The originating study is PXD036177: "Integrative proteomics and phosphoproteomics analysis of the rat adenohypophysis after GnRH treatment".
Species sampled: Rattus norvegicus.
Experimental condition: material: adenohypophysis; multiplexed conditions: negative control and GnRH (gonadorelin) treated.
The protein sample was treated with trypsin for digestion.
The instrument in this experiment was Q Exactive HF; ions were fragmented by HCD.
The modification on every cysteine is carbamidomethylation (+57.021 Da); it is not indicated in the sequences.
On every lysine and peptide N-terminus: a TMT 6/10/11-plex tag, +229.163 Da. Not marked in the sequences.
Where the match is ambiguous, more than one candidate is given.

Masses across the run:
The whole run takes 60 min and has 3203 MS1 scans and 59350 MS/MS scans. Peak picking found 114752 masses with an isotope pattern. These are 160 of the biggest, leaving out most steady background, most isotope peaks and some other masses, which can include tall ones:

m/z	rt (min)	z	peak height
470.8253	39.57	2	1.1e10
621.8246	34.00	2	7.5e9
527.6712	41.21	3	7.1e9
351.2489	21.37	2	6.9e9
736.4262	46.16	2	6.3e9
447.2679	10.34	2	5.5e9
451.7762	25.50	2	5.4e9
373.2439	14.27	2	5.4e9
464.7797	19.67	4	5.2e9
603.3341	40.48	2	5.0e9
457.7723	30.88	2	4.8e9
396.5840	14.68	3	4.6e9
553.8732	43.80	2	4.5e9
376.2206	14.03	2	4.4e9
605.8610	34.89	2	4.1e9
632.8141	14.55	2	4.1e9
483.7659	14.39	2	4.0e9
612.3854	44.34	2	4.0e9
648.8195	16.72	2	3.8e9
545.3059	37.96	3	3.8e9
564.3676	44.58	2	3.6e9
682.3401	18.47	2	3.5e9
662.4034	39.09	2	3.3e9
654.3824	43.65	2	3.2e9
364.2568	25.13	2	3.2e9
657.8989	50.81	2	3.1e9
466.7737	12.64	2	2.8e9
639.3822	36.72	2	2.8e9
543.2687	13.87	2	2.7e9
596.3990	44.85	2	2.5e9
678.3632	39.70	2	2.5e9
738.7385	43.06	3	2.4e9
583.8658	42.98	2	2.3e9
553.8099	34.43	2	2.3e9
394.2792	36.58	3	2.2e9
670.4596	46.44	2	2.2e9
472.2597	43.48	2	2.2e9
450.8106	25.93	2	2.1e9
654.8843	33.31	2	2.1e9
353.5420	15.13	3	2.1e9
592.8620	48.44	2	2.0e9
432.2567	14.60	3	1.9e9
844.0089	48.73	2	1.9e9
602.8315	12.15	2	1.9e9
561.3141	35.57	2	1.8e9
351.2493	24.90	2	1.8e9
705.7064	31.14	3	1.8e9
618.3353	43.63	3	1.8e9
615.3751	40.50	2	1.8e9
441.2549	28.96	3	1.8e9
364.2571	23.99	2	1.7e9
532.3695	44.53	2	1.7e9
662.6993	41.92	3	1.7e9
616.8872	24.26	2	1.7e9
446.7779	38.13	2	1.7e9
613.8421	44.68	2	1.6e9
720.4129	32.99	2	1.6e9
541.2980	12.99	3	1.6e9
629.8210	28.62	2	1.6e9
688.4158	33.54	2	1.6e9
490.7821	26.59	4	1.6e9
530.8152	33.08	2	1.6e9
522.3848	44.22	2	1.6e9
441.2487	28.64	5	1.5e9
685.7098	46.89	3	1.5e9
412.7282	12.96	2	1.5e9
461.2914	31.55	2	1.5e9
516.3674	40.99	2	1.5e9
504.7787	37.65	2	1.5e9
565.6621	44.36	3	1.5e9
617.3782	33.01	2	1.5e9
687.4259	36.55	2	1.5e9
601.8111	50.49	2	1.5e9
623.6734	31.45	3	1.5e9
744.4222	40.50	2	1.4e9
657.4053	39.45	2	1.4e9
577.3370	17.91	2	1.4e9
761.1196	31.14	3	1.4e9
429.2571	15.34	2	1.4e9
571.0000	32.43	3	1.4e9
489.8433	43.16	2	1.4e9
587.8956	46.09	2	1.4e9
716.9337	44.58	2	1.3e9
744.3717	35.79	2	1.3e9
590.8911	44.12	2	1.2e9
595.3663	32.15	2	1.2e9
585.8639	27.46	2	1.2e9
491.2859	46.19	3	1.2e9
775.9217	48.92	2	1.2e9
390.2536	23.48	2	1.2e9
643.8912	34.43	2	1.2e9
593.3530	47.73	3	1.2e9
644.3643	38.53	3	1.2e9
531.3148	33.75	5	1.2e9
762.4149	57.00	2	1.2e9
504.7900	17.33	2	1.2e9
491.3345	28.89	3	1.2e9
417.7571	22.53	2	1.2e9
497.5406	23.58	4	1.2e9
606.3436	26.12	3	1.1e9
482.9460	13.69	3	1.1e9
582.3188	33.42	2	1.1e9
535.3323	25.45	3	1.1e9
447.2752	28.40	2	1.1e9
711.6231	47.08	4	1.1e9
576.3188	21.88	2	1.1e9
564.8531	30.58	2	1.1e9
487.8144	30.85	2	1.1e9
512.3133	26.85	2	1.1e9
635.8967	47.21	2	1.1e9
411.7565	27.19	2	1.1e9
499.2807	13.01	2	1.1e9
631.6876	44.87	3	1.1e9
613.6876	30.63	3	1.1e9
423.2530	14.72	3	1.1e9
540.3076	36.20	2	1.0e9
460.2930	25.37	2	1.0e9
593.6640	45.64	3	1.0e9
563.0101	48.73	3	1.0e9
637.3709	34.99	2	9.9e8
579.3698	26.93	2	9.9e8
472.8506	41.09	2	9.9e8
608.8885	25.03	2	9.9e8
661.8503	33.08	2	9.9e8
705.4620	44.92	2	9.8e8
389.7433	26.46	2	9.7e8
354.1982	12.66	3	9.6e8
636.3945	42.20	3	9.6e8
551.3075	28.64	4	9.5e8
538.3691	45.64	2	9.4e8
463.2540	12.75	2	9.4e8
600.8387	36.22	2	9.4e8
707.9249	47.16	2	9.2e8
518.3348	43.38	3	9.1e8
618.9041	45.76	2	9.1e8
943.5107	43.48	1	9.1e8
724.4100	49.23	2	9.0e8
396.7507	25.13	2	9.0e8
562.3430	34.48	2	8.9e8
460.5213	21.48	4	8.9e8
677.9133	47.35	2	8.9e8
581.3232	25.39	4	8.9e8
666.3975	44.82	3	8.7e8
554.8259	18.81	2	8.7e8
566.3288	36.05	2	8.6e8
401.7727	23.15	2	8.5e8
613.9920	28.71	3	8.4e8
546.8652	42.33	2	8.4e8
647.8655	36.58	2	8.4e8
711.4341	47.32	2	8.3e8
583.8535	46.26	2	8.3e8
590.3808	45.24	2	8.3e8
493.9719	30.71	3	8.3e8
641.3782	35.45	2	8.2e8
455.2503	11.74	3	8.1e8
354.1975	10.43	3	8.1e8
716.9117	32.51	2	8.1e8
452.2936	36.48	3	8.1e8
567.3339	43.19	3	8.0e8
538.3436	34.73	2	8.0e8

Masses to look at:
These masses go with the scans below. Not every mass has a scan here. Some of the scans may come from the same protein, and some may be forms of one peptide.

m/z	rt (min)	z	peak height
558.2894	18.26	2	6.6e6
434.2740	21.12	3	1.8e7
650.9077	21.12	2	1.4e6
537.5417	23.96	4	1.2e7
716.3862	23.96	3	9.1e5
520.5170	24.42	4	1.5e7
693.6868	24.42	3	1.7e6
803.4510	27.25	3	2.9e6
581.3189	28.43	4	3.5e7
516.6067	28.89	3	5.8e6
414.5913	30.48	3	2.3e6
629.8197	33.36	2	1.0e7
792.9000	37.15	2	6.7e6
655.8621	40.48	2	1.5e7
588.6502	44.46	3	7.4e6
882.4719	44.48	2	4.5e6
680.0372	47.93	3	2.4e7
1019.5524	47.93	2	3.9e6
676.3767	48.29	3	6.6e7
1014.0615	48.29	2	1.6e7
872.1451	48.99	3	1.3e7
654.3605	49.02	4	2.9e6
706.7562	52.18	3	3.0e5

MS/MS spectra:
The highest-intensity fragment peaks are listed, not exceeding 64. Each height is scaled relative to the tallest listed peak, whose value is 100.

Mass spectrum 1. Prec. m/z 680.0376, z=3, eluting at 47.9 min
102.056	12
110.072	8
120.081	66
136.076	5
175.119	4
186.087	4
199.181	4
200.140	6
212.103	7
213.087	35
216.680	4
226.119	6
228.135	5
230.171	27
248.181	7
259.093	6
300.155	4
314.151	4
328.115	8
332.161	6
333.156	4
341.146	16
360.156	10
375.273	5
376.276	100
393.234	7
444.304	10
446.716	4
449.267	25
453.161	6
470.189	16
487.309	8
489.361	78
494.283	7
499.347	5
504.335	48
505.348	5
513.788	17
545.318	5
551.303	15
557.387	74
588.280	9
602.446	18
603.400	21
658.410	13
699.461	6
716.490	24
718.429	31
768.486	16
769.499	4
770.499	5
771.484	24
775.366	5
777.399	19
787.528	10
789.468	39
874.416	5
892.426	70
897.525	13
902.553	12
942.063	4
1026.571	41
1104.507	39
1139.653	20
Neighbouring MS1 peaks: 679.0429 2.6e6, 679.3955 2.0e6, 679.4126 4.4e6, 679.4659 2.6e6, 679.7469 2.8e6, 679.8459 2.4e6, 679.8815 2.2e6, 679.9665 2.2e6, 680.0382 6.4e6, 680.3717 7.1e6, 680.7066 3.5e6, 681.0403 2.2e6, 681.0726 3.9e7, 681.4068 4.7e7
Best candidate: YTGPEDPDFANLIK (confident)
Peak annotations:
102.056  immonium E
120.081  immonium F
136.076  immonium Y
186.087  internal AN
200.140  internal NL-CO
213.087  internal DP
228.135  internal NL
230.171  cleaved tag
328.115  internal DPD
333.156  internal FAN
360.156  internal PDF
376.276  y1
393.234  b1
489.361  y2
494.283  b2
551.303  b3
602.446  y3
699.461  y4-NH3
716.490  y4
770.499  y5-NH3
777.399  b5
787.528  y5
874.416  b6-H2O
892.426  b6
1104.507  b8

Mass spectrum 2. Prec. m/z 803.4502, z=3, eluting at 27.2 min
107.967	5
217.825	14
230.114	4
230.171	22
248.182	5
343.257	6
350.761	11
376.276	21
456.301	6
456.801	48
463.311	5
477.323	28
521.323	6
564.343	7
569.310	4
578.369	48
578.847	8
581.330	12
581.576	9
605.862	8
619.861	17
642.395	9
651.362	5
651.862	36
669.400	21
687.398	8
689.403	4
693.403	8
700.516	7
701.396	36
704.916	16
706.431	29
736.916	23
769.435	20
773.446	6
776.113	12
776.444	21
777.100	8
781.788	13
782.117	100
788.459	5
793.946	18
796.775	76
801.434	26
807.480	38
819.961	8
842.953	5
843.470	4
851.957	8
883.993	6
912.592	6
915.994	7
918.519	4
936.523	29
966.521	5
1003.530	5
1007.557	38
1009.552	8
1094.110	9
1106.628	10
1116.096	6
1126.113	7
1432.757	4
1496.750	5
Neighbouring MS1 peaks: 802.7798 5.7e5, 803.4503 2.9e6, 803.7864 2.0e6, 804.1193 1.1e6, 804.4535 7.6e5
Best candidate: LKPDENM[Oxidation]VAETQTTK (confident)
Peak annotations:
230.114  internal TQ
230.171  cleaved tag
343.257  b1
350.761  b2^2+
376.276  y1
456.801  b4^2+
477.323  y2
521.323  b5^2+
578.369  y3
651.862  b7^2+
689.403  y4-NH3
700.516  b2
701.396  b8^2+
706.431  y4
736.916  b9^2+
782.117  p-CH4SO^3+
801.434  b10^2+
807.480  y5
842.953  b11-H2O^2+
851.957  b11^2+
912.592  b4
915.994  b12^2+
918.519  y6-H2O
936.523  y6
966.521  b13^2+
1007.557  y7
1106.628  y8
1432.757  y11-CH4SO
1496.750  y11

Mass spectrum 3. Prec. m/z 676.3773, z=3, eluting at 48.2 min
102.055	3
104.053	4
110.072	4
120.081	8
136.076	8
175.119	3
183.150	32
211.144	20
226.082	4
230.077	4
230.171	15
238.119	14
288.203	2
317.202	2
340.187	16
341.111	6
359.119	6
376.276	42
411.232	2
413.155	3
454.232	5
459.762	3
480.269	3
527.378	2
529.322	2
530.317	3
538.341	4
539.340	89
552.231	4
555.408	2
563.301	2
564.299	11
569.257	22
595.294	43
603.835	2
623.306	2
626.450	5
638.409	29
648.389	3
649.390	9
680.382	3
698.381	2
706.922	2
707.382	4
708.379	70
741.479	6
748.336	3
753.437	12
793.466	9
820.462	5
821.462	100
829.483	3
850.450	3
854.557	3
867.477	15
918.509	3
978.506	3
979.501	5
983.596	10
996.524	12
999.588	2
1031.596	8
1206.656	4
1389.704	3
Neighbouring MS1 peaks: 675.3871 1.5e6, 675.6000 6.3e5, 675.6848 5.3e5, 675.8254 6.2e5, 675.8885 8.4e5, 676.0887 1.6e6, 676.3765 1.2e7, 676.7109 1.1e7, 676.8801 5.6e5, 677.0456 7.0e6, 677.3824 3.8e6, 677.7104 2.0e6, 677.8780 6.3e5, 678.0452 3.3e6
Best candidate: SYDLLPIENDVYK (confident)
Peak annotations:
102.055  immonium E
136.076  immonium Y
183.150  internal LP-CO
211.144  internal LP
230.077  internal ND
230.171  cleaved tag
317.202  b1
340.187  internal PIE
341.111  internal END-H2O
359.119  internal END
376.276  y1
454.232  internal PIEN
480.269  b2
539.340  y2
569.257  internal PIEND
595.294  b3
603.835  y8^2+
638.409  y3
680.382  a4
708.379  b4
753.437  y4
793.466  a5
821.462  b5
850.450  y5-NH3
867.477  y5
918.509  b6
978.506  y6-H2O
979.501  y6-NH3
996.524  y6
1031.596  b7
1206.656  y8
1389.704  b10

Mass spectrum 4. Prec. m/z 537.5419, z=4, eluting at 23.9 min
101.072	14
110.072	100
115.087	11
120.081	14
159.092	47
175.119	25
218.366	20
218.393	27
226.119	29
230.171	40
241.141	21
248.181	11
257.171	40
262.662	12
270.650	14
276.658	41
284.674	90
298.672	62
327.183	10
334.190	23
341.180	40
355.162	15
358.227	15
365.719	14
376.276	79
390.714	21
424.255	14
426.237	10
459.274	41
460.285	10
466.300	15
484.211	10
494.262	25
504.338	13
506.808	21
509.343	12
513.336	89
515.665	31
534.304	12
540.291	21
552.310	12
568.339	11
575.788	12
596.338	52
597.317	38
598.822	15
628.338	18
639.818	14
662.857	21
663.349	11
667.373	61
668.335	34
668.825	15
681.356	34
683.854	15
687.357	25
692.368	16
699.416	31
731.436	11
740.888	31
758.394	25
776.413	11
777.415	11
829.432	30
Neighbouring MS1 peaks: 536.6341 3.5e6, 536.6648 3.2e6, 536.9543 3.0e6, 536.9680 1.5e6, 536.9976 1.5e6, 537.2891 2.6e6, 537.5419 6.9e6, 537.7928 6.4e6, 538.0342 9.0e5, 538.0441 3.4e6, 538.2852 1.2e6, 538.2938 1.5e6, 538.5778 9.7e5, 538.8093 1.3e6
Best candidate: QTHAPQEEQGLWHK (confident)
Peak annotations:
101.072  immonium Q
110.072  immonium H
159.092  immonium W
226.119  internal PQ
230.171  cleaved tag
257.171  y2^2+
298.672  b3^2+
334.190  b4^2+
355.162  internal PQE
358.227  b1
376.276  y1
459.274  b2
494.262  y10^3+
513.336  y2
568.339  a3
575.788  b8^2+
596.338  b3
597.317  y13^3+
628.338  y8^2+
639.818  b9^2+
667.373  b4
668.335  b10^2+
683.854  y9-NH3^2+
692.368  y9^2+
699.416  y3
740.888  y10^2+
776.413  y11^2+

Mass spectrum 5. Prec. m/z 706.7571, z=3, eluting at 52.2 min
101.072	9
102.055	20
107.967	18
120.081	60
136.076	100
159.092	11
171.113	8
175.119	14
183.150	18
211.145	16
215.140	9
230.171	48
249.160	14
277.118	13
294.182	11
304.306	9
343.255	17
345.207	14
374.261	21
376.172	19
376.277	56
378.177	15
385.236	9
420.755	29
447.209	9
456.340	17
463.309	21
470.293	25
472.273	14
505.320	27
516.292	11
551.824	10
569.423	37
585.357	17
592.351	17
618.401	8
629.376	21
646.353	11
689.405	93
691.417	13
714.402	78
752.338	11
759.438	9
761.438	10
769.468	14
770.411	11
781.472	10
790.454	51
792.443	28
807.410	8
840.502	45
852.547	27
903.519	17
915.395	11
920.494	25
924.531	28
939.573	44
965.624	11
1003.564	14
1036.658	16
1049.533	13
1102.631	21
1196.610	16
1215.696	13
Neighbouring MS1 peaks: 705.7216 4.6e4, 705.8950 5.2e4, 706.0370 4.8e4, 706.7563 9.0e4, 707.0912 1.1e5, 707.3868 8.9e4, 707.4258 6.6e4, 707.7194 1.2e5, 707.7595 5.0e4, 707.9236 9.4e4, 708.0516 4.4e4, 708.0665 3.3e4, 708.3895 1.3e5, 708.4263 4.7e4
Best candidate: LPSLEAVYLITPSEK (confident)
Peak annotations:
102.055  immonium E
136.076  immonium Y
230.171  cleaved tag
343.255  b1
345.207  y4^2+
376.277  y1
505.320  y2
592.351  y3
689.405  y4
769.468  b5
790.454  y5
840.502  b6
939.573  b7
1102.631  b8

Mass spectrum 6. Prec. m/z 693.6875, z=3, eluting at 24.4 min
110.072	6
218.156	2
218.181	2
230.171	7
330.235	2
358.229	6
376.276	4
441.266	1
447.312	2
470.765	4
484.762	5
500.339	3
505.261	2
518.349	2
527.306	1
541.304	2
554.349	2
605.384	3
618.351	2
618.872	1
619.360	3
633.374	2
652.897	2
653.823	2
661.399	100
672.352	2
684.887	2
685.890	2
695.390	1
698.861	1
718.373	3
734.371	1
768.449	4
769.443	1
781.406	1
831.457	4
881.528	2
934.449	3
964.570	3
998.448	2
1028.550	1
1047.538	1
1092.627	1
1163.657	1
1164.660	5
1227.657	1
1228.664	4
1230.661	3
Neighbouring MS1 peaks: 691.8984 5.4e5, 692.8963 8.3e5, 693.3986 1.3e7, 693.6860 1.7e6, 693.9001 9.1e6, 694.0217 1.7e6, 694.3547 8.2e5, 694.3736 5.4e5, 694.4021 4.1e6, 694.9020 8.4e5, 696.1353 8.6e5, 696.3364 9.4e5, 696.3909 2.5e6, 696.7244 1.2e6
Best candidate: YSTHLHLAEDCM[Oxidation]K (fairly confident)
Peak annotations:
110.072  immonium H
230.171  cleaved tag
376.276  y1
484.762  b6^2+
541.304  b7^2+
672.352  p-CH4SO^3+
698.861  b10^2+
718.373  b4
734.371  y4-CH4SO
831.457  b5
934.449  y6-CH4SO
998.448  y6
1047.538  y7-CH4SO
Probably mixed in: QM[Oxidation]IYSAAK [z=2] - y2 447.312, b2 505.261, y3 518.349, y4 605.384, b3 618.351, y5 768.449, y6 881.528

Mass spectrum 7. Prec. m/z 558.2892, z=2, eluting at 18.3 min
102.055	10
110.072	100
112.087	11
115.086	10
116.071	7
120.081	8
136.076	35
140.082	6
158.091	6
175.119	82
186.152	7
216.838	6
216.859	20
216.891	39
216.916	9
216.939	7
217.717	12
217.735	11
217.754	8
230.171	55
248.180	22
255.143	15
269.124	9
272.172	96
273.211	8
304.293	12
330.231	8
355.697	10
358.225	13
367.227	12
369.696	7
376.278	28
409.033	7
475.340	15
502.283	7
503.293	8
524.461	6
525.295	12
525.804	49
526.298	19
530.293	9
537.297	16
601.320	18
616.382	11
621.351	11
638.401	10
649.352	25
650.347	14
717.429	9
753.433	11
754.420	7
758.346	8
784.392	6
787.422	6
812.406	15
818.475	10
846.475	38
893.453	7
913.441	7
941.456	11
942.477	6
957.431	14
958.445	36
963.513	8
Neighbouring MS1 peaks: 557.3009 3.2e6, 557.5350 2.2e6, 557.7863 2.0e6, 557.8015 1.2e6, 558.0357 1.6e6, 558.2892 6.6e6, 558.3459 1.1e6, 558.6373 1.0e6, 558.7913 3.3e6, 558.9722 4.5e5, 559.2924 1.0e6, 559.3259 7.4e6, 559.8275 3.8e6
Best candidate: QGSFYER (fairly confident)
Peak annotations:
102.055  immonium E
112.087  immonium R-NH3
120.081  immonium F
136.076  immonium Y
158.091  y1-NH3
175.119  y1
230.171  cleaved tag
330.231  a1
358.225  b1
502.283  b3
621.351  a4
649.352  b4
758.346  y6
812.406  b5
941.456  b6

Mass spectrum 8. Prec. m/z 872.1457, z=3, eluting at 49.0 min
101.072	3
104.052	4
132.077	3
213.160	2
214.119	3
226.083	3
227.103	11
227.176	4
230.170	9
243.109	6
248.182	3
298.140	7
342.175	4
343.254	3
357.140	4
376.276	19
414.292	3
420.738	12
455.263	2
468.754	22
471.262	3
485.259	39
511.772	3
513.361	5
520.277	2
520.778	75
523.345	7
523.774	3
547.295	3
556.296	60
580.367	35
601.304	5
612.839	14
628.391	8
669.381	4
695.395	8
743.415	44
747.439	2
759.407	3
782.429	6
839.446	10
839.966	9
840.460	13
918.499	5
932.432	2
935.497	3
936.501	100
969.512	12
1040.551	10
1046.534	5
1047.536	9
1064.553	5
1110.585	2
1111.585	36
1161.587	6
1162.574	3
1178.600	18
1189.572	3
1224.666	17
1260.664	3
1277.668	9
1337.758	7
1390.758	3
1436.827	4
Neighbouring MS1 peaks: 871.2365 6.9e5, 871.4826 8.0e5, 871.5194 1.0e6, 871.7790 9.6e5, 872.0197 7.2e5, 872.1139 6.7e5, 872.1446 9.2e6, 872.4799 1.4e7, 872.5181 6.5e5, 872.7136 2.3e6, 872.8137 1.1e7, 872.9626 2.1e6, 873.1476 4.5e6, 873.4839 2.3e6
Best candidate: LAVDDPEAALLVNQPGSDGFK (confident)
Peak annotations:
101.072  immonium Q
213.160  internal LV
214.119  internal VN
227.103  internal PE
227.176  internal LL
230.170  cleaved tag
243.109  internal NQ
298.140  internal PEA
342.175  internal VNQ
343.254  b1
357.140  internal PGSD
376.276  y1
414.292  b2
455.263  internal LVNQ
468.754  y7^2+
513.361  b3
523.345  y2
523.774  y8-H2O^2+
580.367  y3
628.391  b4
695.395  y4
743.415  b5
782.429  y5
839.446  y6
840.460  b6
918.499  y7-H2O
936.501  y7
969.512  b7
1040.551  b8
1047.536  y8-NH3
1064.553  y8
1111.585  b9
1161.587  y9-NH3
1178.600  y9
1224.666  b10
1277.668  y10
1337.758  b11
1390.758  y11
1436.827  b12

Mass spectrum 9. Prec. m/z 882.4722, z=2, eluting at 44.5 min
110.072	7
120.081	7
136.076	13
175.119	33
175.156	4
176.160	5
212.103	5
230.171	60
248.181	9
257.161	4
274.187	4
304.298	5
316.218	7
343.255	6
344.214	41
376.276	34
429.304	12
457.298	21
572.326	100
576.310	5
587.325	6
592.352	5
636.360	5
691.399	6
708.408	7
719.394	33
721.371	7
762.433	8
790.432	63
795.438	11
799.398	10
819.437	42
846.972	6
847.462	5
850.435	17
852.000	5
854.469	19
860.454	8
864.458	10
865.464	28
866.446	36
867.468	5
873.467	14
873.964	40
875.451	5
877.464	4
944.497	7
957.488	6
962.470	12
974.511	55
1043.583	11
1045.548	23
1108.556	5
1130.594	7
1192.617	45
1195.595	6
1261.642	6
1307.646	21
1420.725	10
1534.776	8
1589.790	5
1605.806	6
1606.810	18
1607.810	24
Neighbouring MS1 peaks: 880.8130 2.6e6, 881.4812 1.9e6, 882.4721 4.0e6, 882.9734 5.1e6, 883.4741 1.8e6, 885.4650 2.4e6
Best candidate: NLDFAPGVSMQTVR (confident)
Peak annotations:
120.081  immonium F
175.119  y1
230.171  cleaved tag
257.161  y2-NH3
274.187  y2
316.218  a1
344.214  b1
429.304  a2
457.298  b2
572.326  b3
691.399  a4
719.394  b4
721.371  y6
762.433  a5
790.432  b5
873.467  p-H2O^2+
873.964  p-NH3^2+
877.464  y8
944.497  b7
957.488  y9-NH3
974.511  y9
1043.583  b8
1045.548  y10
1130.594  b9
1192.617  y11
1261.642  b10
1307.646  y12
1420.725  y13

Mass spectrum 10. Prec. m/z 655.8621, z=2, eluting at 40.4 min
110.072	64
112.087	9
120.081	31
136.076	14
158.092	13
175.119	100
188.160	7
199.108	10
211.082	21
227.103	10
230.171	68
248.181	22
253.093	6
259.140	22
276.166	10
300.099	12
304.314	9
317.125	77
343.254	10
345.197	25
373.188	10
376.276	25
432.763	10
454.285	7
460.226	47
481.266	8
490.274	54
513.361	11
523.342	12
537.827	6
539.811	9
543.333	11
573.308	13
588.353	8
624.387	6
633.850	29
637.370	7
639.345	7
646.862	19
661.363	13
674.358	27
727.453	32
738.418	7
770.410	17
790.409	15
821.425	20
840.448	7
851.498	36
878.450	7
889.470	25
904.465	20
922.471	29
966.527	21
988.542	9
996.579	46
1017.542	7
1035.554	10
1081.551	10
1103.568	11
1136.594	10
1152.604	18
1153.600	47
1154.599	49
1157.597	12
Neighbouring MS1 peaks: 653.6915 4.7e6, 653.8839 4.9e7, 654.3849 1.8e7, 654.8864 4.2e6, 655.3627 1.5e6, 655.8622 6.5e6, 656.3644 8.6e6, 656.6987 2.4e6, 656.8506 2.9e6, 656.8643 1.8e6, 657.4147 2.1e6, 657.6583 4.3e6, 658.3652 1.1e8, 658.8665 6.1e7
Best candidate: DDLTFTITR (confident)
Peak annotations:
112.087  immonium R-NH3
120.081  immonium F
158.092  y1-NH3
175.119  y1
230.171  cleaved tag
259.140  y2-NH3
276.166  y2
345.197  b1
460.226  b2
573.308  b3
637.370  y5
646.862  p-H2O^2+
674.358  b4
738.418  y6
821.425  b5
851.498  y7
904.465  b6-H2O
922.471  b6
966.527  y8
1017.542  b7-H2O
1035.554  b7
1136.594  b8

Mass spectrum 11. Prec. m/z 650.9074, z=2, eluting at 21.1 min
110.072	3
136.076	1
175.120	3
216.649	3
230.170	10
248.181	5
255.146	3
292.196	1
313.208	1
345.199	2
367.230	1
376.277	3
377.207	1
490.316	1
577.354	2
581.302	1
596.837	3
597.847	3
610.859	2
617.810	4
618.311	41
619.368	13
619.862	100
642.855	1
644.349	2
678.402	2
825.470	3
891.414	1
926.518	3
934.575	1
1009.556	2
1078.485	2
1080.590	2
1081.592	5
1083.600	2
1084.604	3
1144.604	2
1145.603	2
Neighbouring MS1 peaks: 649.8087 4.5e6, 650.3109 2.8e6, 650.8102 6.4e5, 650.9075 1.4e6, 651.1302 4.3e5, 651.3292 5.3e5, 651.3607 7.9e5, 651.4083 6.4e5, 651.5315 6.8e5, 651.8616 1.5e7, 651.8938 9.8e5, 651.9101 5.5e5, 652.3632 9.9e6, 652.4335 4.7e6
Best candidate: HHVVPITLR (tentative)
Peak annotations:
110.072  immonium H
175.120  y1
230.170  cleaved tag
367.230  b1
934.575  y8

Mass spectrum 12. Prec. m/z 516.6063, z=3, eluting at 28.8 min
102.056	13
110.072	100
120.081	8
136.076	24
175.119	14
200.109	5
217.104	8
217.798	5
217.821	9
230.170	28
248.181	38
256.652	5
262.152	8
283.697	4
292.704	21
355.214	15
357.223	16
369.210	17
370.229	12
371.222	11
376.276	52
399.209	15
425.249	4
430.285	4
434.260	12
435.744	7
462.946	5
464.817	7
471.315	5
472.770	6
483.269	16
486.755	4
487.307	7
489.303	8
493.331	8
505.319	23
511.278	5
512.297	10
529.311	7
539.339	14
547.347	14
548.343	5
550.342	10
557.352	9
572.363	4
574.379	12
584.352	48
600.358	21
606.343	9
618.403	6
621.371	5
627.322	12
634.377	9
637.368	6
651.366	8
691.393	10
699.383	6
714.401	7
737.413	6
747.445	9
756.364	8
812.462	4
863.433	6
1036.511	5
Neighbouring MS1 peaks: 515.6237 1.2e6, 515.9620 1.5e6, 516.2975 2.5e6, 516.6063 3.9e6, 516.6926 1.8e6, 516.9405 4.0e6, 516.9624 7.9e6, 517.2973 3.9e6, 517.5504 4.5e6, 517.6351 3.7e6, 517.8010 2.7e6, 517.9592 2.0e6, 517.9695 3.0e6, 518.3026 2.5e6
Best candidate: FGLSGTEDIHSR (confident)
Peak annotations:
102.056  immonium E
110.072  immonium H
120.081  immonium F
175.119  y1
200.109  y3^2+
230.170  cleaved tag
256.652  y4^2+
262.152  y2
399.209  y3
434.260  b2
512.297  y4
547.347  b3
627.322  y5
634.377  b4
691.393  b5
756.364  y6
1036.511  b8
Probably mixed in: LQEHLDPALQR [z=3] - b2 471.315, y5 584.352, b3 600.358, y6 699.383, b4 737.413, y7 812.462

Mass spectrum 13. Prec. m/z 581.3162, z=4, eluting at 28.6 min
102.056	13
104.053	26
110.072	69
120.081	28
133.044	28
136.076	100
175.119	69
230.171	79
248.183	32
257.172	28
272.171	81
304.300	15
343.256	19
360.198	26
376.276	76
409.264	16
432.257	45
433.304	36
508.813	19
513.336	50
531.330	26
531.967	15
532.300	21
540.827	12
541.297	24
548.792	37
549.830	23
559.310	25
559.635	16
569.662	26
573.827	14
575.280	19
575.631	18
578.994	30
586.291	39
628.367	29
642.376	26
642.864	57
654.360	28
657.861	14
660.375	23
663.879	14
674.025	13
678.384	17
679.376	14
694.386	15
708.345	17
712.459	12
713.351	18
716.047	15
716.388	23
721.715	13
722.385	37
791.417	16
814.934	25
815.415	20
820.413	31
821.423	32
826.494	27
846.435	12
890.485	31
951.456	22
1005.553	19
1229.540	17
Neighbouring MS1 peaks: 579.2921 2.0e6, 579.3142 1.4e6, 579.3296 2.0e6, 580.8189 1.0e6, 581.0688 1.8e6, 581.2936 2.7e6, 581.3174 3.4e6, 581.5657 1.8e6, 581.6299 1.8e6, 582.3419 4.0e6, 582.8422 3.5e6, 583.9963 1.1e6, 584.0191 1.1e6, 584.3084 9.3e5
Best candidate: KTEPPSADAGTDYVGISR (fairly confident)
Peak annotations:
102.056  immonium E
136.076  immonium Y
175.119  y1
230.171  cleaved tag
409.264  b3^2+
432.257  y4
531.330  y5
540.827  b6-H2O^2+
549.830  b6^2+
642.864  b8^2+
678.384  b9^2+
694.386  y6
791.417  y7-H2O
814.934  b12^2+
Probably mixed in: SLETCMYDHK [z=3] - y1 376.276, y2 513.336, y3 628.367, b4 660.375, b5 820.413, b8 1229.540

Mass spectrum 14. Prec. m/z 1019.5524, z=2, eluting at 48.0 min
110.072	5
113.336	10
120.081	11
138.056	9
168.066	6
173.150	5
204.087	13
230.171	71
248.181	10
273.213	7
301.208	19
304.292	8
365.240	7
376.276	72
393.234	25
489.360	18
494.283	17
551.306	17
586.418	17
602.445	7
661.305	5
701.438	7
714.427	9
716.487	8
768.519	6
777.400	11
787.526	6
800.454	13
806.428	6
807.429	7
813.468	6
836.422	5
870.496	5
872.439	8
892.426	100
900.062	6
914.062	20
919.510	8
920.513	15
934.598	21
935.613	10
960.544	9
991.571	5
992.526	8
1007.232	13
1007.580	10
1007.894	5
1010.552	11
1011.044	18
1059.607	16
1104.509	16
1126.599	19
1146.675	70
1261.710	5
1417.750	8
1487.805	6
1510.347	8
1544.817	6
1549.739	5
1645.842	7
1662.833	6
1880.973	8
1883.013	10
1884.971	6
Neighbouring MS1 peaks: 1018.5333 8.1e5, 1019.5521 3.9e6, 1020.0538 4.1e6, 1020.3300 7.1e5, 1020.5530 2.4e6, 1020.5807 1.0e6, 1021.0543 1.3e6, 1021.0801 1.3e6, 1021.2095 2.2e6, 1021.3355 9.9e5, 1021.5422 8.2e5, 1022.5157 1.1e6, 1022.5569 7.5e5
The same neutral mass as scan 1, in a different charge state and at about the same time. Recurring here: that scan's b5, b6, b8, y1, y2, y3, y4 and y5.
Best candidate: YTGPEDPDFANLIK (confident)
Peak annotations:
120.081  immonium F
230.171  cleaved tag
365.240  a1
376.276  y1
393.234  b1
489.360  y2
494.283  b2
551.306  b3
602.445  y3
716.487  y4
777.400  b5
787.526  y5
892.426  b6
934.598  y6
1010.552  p-H2O^2+
1011.044  p-NH3^2+
1104.509  b8
1146.675  y8
1261.710  y9
1487.805  y11
1544.817  y12
1549.739  b12
1662.833  b13

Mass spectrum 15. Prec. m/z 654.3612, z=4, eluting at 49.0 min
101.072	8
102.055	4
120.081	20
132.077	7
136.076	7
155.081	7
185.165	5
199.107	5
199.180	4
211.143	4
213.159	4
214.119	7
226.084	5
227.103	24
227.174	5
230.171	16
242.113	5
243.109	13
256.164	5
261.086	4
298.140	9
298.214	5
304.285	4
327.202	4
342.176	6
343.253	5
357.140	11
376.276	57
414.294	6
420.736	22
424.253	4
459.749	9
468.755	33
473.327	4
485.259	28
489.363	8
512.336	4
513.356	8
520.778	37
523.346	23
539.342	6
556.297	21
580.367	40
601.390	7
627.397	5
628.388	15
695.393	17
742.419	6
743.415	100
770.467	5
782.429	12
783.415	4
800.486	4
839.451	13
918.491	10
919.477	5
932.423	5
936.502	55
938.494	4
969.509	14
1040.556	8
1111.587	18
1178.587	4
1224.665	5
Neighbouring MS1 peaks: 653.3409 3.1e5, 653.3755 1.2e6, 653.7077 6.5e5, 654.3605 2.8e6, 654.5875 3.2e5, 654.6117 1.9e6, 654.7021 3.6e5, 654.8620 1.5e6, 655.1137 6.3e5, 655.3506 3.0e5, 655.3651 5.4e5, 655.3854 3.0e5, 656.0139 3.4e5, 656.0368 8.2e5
The same neutral mass as scan 8, at another charge and at about the same time. Recurring here: scan 8's y1, y2, y3, y4, y5, y6, y7 and y7^2+.
Best candidate: LAVDDPEAALLVNQPGSDGFK (confident)
Peak annotations:
101.072  immonium Q
102.055  immonium E
120.081  immonium F
155.081  internal PG
185.165  internal LV-CO
199.107  internal PE-CO
199.180  internal LL-CO
213.159  internal LV
214.119  internal VN
227.103  internal PE
227.174  internal LL
230.171  cleaved tag
242.113  internal PGS
243.109  internal NQ
256.164  internal AAL
298.140  internal PEA
298.214  internal ALL
327.202  internal LVN
342.176  internal VNQ
343.253  b1
357.140  internal PGSD
376.276  y1
414.294  b2
459.749  y7-H2O^2+
468.755  y7^2+
513.356  b3
523.346  y2
580.367  y3
628.388  b4
695.393  y4
743.415  b5
782.429  y5
839.451  y6
918.491  y7-H2O
919.477  y7-NH3
936.502  y7
969.509  b7
1040.556  b8
1111.587  b9
1224.665  b10

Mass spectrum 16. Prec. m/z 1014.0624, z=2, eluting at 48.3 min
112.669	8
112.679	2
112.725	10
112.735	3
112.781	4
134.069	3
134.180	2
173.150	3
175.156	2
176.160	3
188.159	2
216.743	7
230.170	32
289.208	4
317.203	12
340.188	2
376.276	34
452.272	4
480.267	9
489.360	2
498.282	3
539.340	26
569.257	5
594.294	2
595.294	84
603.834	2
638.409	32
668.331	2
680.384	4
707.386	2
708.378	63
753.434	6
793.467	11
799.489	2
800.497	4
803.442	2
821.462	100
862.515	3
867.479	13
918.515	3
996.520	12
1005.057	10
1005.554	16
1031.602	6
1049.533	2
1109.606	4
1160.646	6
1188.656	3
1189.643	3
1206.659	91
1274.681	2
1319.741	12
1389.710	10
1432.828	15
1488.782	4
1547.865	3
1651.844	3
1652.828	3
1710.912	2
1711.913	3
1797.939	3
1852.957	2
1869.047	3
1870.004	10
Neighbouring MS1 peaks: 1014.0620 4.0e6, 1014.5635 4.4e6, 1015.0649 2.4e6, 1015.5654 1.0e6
The same neutral mass as scan 3, at another charge and at about the same time. Recurring here: scan 3's y1, y2, y3, y4, y5, y6, y8 and y8^2+.
Best candidate: SYDLLPIENDVYK (confident)
Peak annotations:
230.170  cleaved tag
289.208  a1
317.203  b1
340.188  internal PIE
376.276  y1
452.272  a2
480.267  b2
539.340  y2
569.257  internal PIEND
595.294  b3
603.834  y8^2+
638.409  y3
668.331  internal PIENDV
680.384  a4
708.378  b4
753.434  y4
793.467  a5
821.462  b5
867.479  y5
918.515  b6
996.520  y6
1005.057  p-H2O^2+
1005.554  p-NH3^2+
1031.602  b7
1109.606  y7
1160.646  b8
1188.656  y8-H2O
1206.659  y8
1274.681  b9
1319.741  y9
1389.710  b10
1432.828  y10
1488.782  b11
1547.865  y11
1651.844  b12
1710.912  y12
1711.913  y12 isotope

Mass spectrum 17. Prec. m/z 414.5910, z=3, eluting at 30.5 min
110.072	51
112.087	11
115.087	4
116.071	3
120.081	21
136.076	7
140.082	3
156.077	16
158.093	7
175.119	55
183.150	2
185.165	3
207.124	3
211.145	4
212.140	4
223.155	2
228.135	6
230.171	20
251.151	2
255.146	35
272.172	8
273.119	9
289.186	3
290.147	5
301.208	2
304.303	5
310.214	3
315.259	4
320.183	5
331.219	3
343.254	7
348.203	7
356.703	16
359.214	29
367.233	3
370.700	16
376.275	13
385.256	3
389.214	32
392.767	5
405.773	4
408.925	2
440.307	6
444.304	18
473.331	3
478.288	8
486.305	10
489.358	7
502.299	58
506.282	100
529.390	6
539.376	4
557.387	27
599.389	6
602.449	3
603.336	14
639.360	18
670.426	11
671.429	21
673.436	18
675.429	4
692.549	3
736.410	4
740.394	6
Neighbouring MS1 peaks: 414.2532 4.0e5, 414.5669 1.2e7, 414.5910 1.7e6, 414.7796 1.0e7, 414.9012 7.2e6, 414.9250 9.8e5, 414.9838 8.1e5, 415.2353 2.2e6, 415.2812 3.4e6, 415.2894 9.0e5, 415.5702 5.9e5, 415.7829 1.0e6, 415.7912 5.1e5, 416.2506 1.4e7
Best candidate: unassigned
A peptide near this m/z would explain some peaks: EFPHLVDR [z=3] - y1 175.119, y2 290.147, y3 389.214, y4 502.299, b2 506.282, b3 603.336, y5 639.360, y6 736.410, b4 740.394

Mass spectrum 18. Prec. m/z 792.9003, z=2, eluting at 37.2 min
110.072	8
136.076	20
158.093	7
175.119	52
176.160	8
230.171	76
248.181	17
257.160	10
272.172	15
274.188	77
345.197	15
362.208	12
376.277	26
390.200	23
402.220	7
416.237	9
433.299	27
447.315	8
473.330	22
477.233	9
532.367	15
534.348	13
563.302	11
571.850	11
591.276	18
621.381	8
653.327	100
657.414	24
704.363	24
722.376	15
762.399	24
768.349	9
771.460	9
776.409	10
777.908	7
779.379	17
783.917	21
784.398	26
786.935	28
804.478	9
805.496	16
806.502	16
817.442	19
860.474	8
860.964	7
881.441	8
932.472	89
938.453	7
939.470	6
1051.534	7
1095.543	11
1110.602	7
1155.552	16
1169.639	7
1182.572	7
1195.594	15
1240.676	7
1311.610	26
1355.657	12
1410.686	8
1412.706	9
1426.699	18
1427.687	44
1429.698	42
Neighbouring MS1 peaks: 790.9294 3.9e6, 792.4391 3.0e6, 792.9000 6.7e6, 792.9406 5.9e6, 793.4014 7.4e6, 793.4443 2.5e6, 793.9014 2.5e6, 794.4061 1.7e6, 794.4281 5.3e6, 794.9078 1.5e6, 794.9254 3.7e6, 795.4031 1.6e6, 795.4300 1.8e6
Best candidate: CSNLLDYSEVR (confident)
Peak annotations:
136.076  immonium Y
158.093  y1-NH3
175.119  y1
230.171  cleaved tag
257.160  y2-NH3
274.188  y2
362.208  a1
390.200  b1
477.233  b2
591.276  b3
653.327  y5
704.363  b4
768.349  y6
784.398  p-NH3^2+
817.442  b5
881.441  y7
932.472  b6
1095.543  b7
1182.572  b8
1195.594  y10
1311.610  b9
1410.686  b10

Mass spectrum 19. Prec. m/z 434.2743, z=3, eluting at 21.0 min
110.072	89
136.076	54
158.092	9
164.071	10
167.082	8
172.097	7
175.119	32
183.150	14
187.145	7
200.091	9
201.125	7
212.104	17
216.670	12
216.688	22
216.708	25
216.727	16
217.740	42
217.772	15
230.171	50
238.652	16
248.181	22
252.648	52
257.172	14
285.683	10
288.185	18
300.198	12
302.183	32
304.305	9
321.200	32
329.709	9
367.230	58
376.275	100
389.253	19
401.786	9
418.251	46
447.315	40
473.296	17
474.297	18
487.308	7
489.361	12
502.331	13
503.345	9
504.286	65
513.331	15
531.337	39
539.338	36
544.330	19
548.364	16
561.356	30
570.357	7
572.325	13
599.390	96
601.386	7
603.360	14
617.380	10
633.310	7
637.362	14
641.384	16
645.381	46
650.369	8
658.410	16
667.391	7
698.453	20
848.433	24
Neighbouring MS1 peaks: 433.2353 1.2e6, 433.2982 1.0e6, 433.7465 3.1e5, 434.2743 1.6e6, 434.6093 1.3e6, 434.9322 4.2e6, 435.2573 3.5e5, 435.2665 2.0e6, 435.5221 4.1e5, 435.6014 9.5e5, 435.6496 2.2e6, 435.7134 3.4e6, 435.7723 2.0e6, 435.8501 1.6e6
Best candidate: HHVVPITLR (confident)
Peak annotations:
110.072  immonium H
158.092  y1-NH3
175.119  y1
230.171  cleaved tag
252.648  b2^2+
300.198  y5^2+
302.183  b3^2+
367.230  b1
389.253  y3
502.331  y4
504.286  b2
599.390  y5
603.360  b3
698.453  y6

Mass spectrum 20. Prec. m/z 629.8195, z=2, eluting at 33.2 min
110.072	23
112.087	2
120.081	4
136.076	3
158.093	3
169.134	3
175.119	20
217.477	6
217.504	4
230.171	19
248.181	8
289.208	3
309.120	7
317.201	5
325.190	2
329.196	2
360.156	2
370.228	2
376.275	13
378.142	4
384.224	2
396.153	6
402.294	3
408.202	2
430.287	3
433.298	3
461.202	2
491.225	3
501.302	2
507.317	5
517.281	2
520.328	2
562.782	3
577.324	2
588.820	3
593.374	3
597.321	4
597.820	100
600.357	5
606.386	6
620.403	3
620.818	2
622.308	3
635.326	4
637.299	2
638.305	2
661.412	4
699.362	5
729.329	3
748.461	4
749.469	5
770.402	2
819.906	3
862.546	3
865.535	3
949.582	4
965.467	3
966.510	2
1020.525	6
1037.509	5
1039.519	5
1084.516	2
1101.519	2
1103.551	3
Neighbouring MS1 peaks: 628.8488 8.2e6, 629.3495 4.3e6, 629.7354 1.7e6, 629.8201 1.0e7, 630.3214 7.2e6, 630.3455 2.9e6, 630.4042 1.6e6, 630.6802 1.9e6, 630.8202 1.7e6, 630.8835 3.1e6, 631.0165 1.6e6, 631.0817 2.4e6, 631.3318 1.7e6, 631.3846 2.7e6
Best candidate: no confident match

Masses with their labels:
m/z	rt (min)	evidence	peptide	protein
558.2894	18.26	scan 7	QGSFYER	Frem2
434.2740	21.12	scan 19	HHVVPITLR	Frem2
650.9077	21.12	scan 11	HHVVPITLR (uncertain)	Frem2, if the peptide is right
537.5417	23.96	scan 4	QTHAPQEEQGLWHK	Frem2
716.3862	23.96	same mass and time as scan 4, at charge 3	QTHAPQEEQGLWHK	Frem2
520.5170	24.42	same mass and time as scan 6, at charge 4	YSTHLHLAEDCM[Oxidation]K	Stxbp1
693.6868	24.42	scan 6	YSTHLHLAEDCM[Oxidation]K	Stxbp1
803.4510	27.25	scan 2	LKPDENM[Oxidation]VAETQTTK	Frem2
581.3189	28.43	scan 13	KTEPPSADAGTDYVGISR	Frem2
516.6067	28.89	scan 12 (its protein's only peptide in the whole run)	FGLSGTEDIHSR	Paxx (rests on one peptide)
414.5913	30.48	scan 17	unknown	-
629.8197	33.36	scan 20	unknown	-
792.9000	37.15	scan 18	CSNLLDYSEVR	Frem2
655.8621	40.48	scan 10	DDLTFTITR	Frem2
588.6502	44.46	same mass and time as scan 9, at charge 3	NLDFAPGVSMQTVR	Frem2
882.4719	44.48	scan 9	NLDFAPGVSMQTVR	Frem2
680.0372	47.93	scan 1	YTGPEDPDFANLIK	Frem2
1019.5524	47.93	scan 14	YTGPEDPDFANLIK	Frem2
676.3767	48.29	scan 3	SYDLLPIENDVYK	Stxbp1
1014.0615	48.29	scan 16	SYDLLPIENDVYK	Stxbp1
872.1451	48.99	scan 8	LAVDDPEAALLVNQPGSDGFK	Frem2
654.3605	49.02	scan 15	LAVDDPEAALLVNQPGSDGFK	Frem2
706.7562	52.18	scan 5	LPSLEAVYLITPSEK	Stxbp1

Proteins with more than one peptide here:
- Scans 1, 2, 4, 7, 8, 9, 10, 13, 14, 15, 18 and 19: 10 peptides of FRAS1 related extracellular matrix 2 (Frem2, D3ZG74). These scans cover residues 671-691, 975-983, 1276-1284, 2102-2133, 2394-2408, 2581-2594, 2633-2643 and 3027-3047 of its 3224 residues. Scan 11 may belong here too.
- Scans 3, 5, 6 and 16: 3 peptides of Syntaxin-binding protein 1 (Stxbp1, P61765). These scans cover residues 68-82, 253-265 and 344-356 of its 594 residues.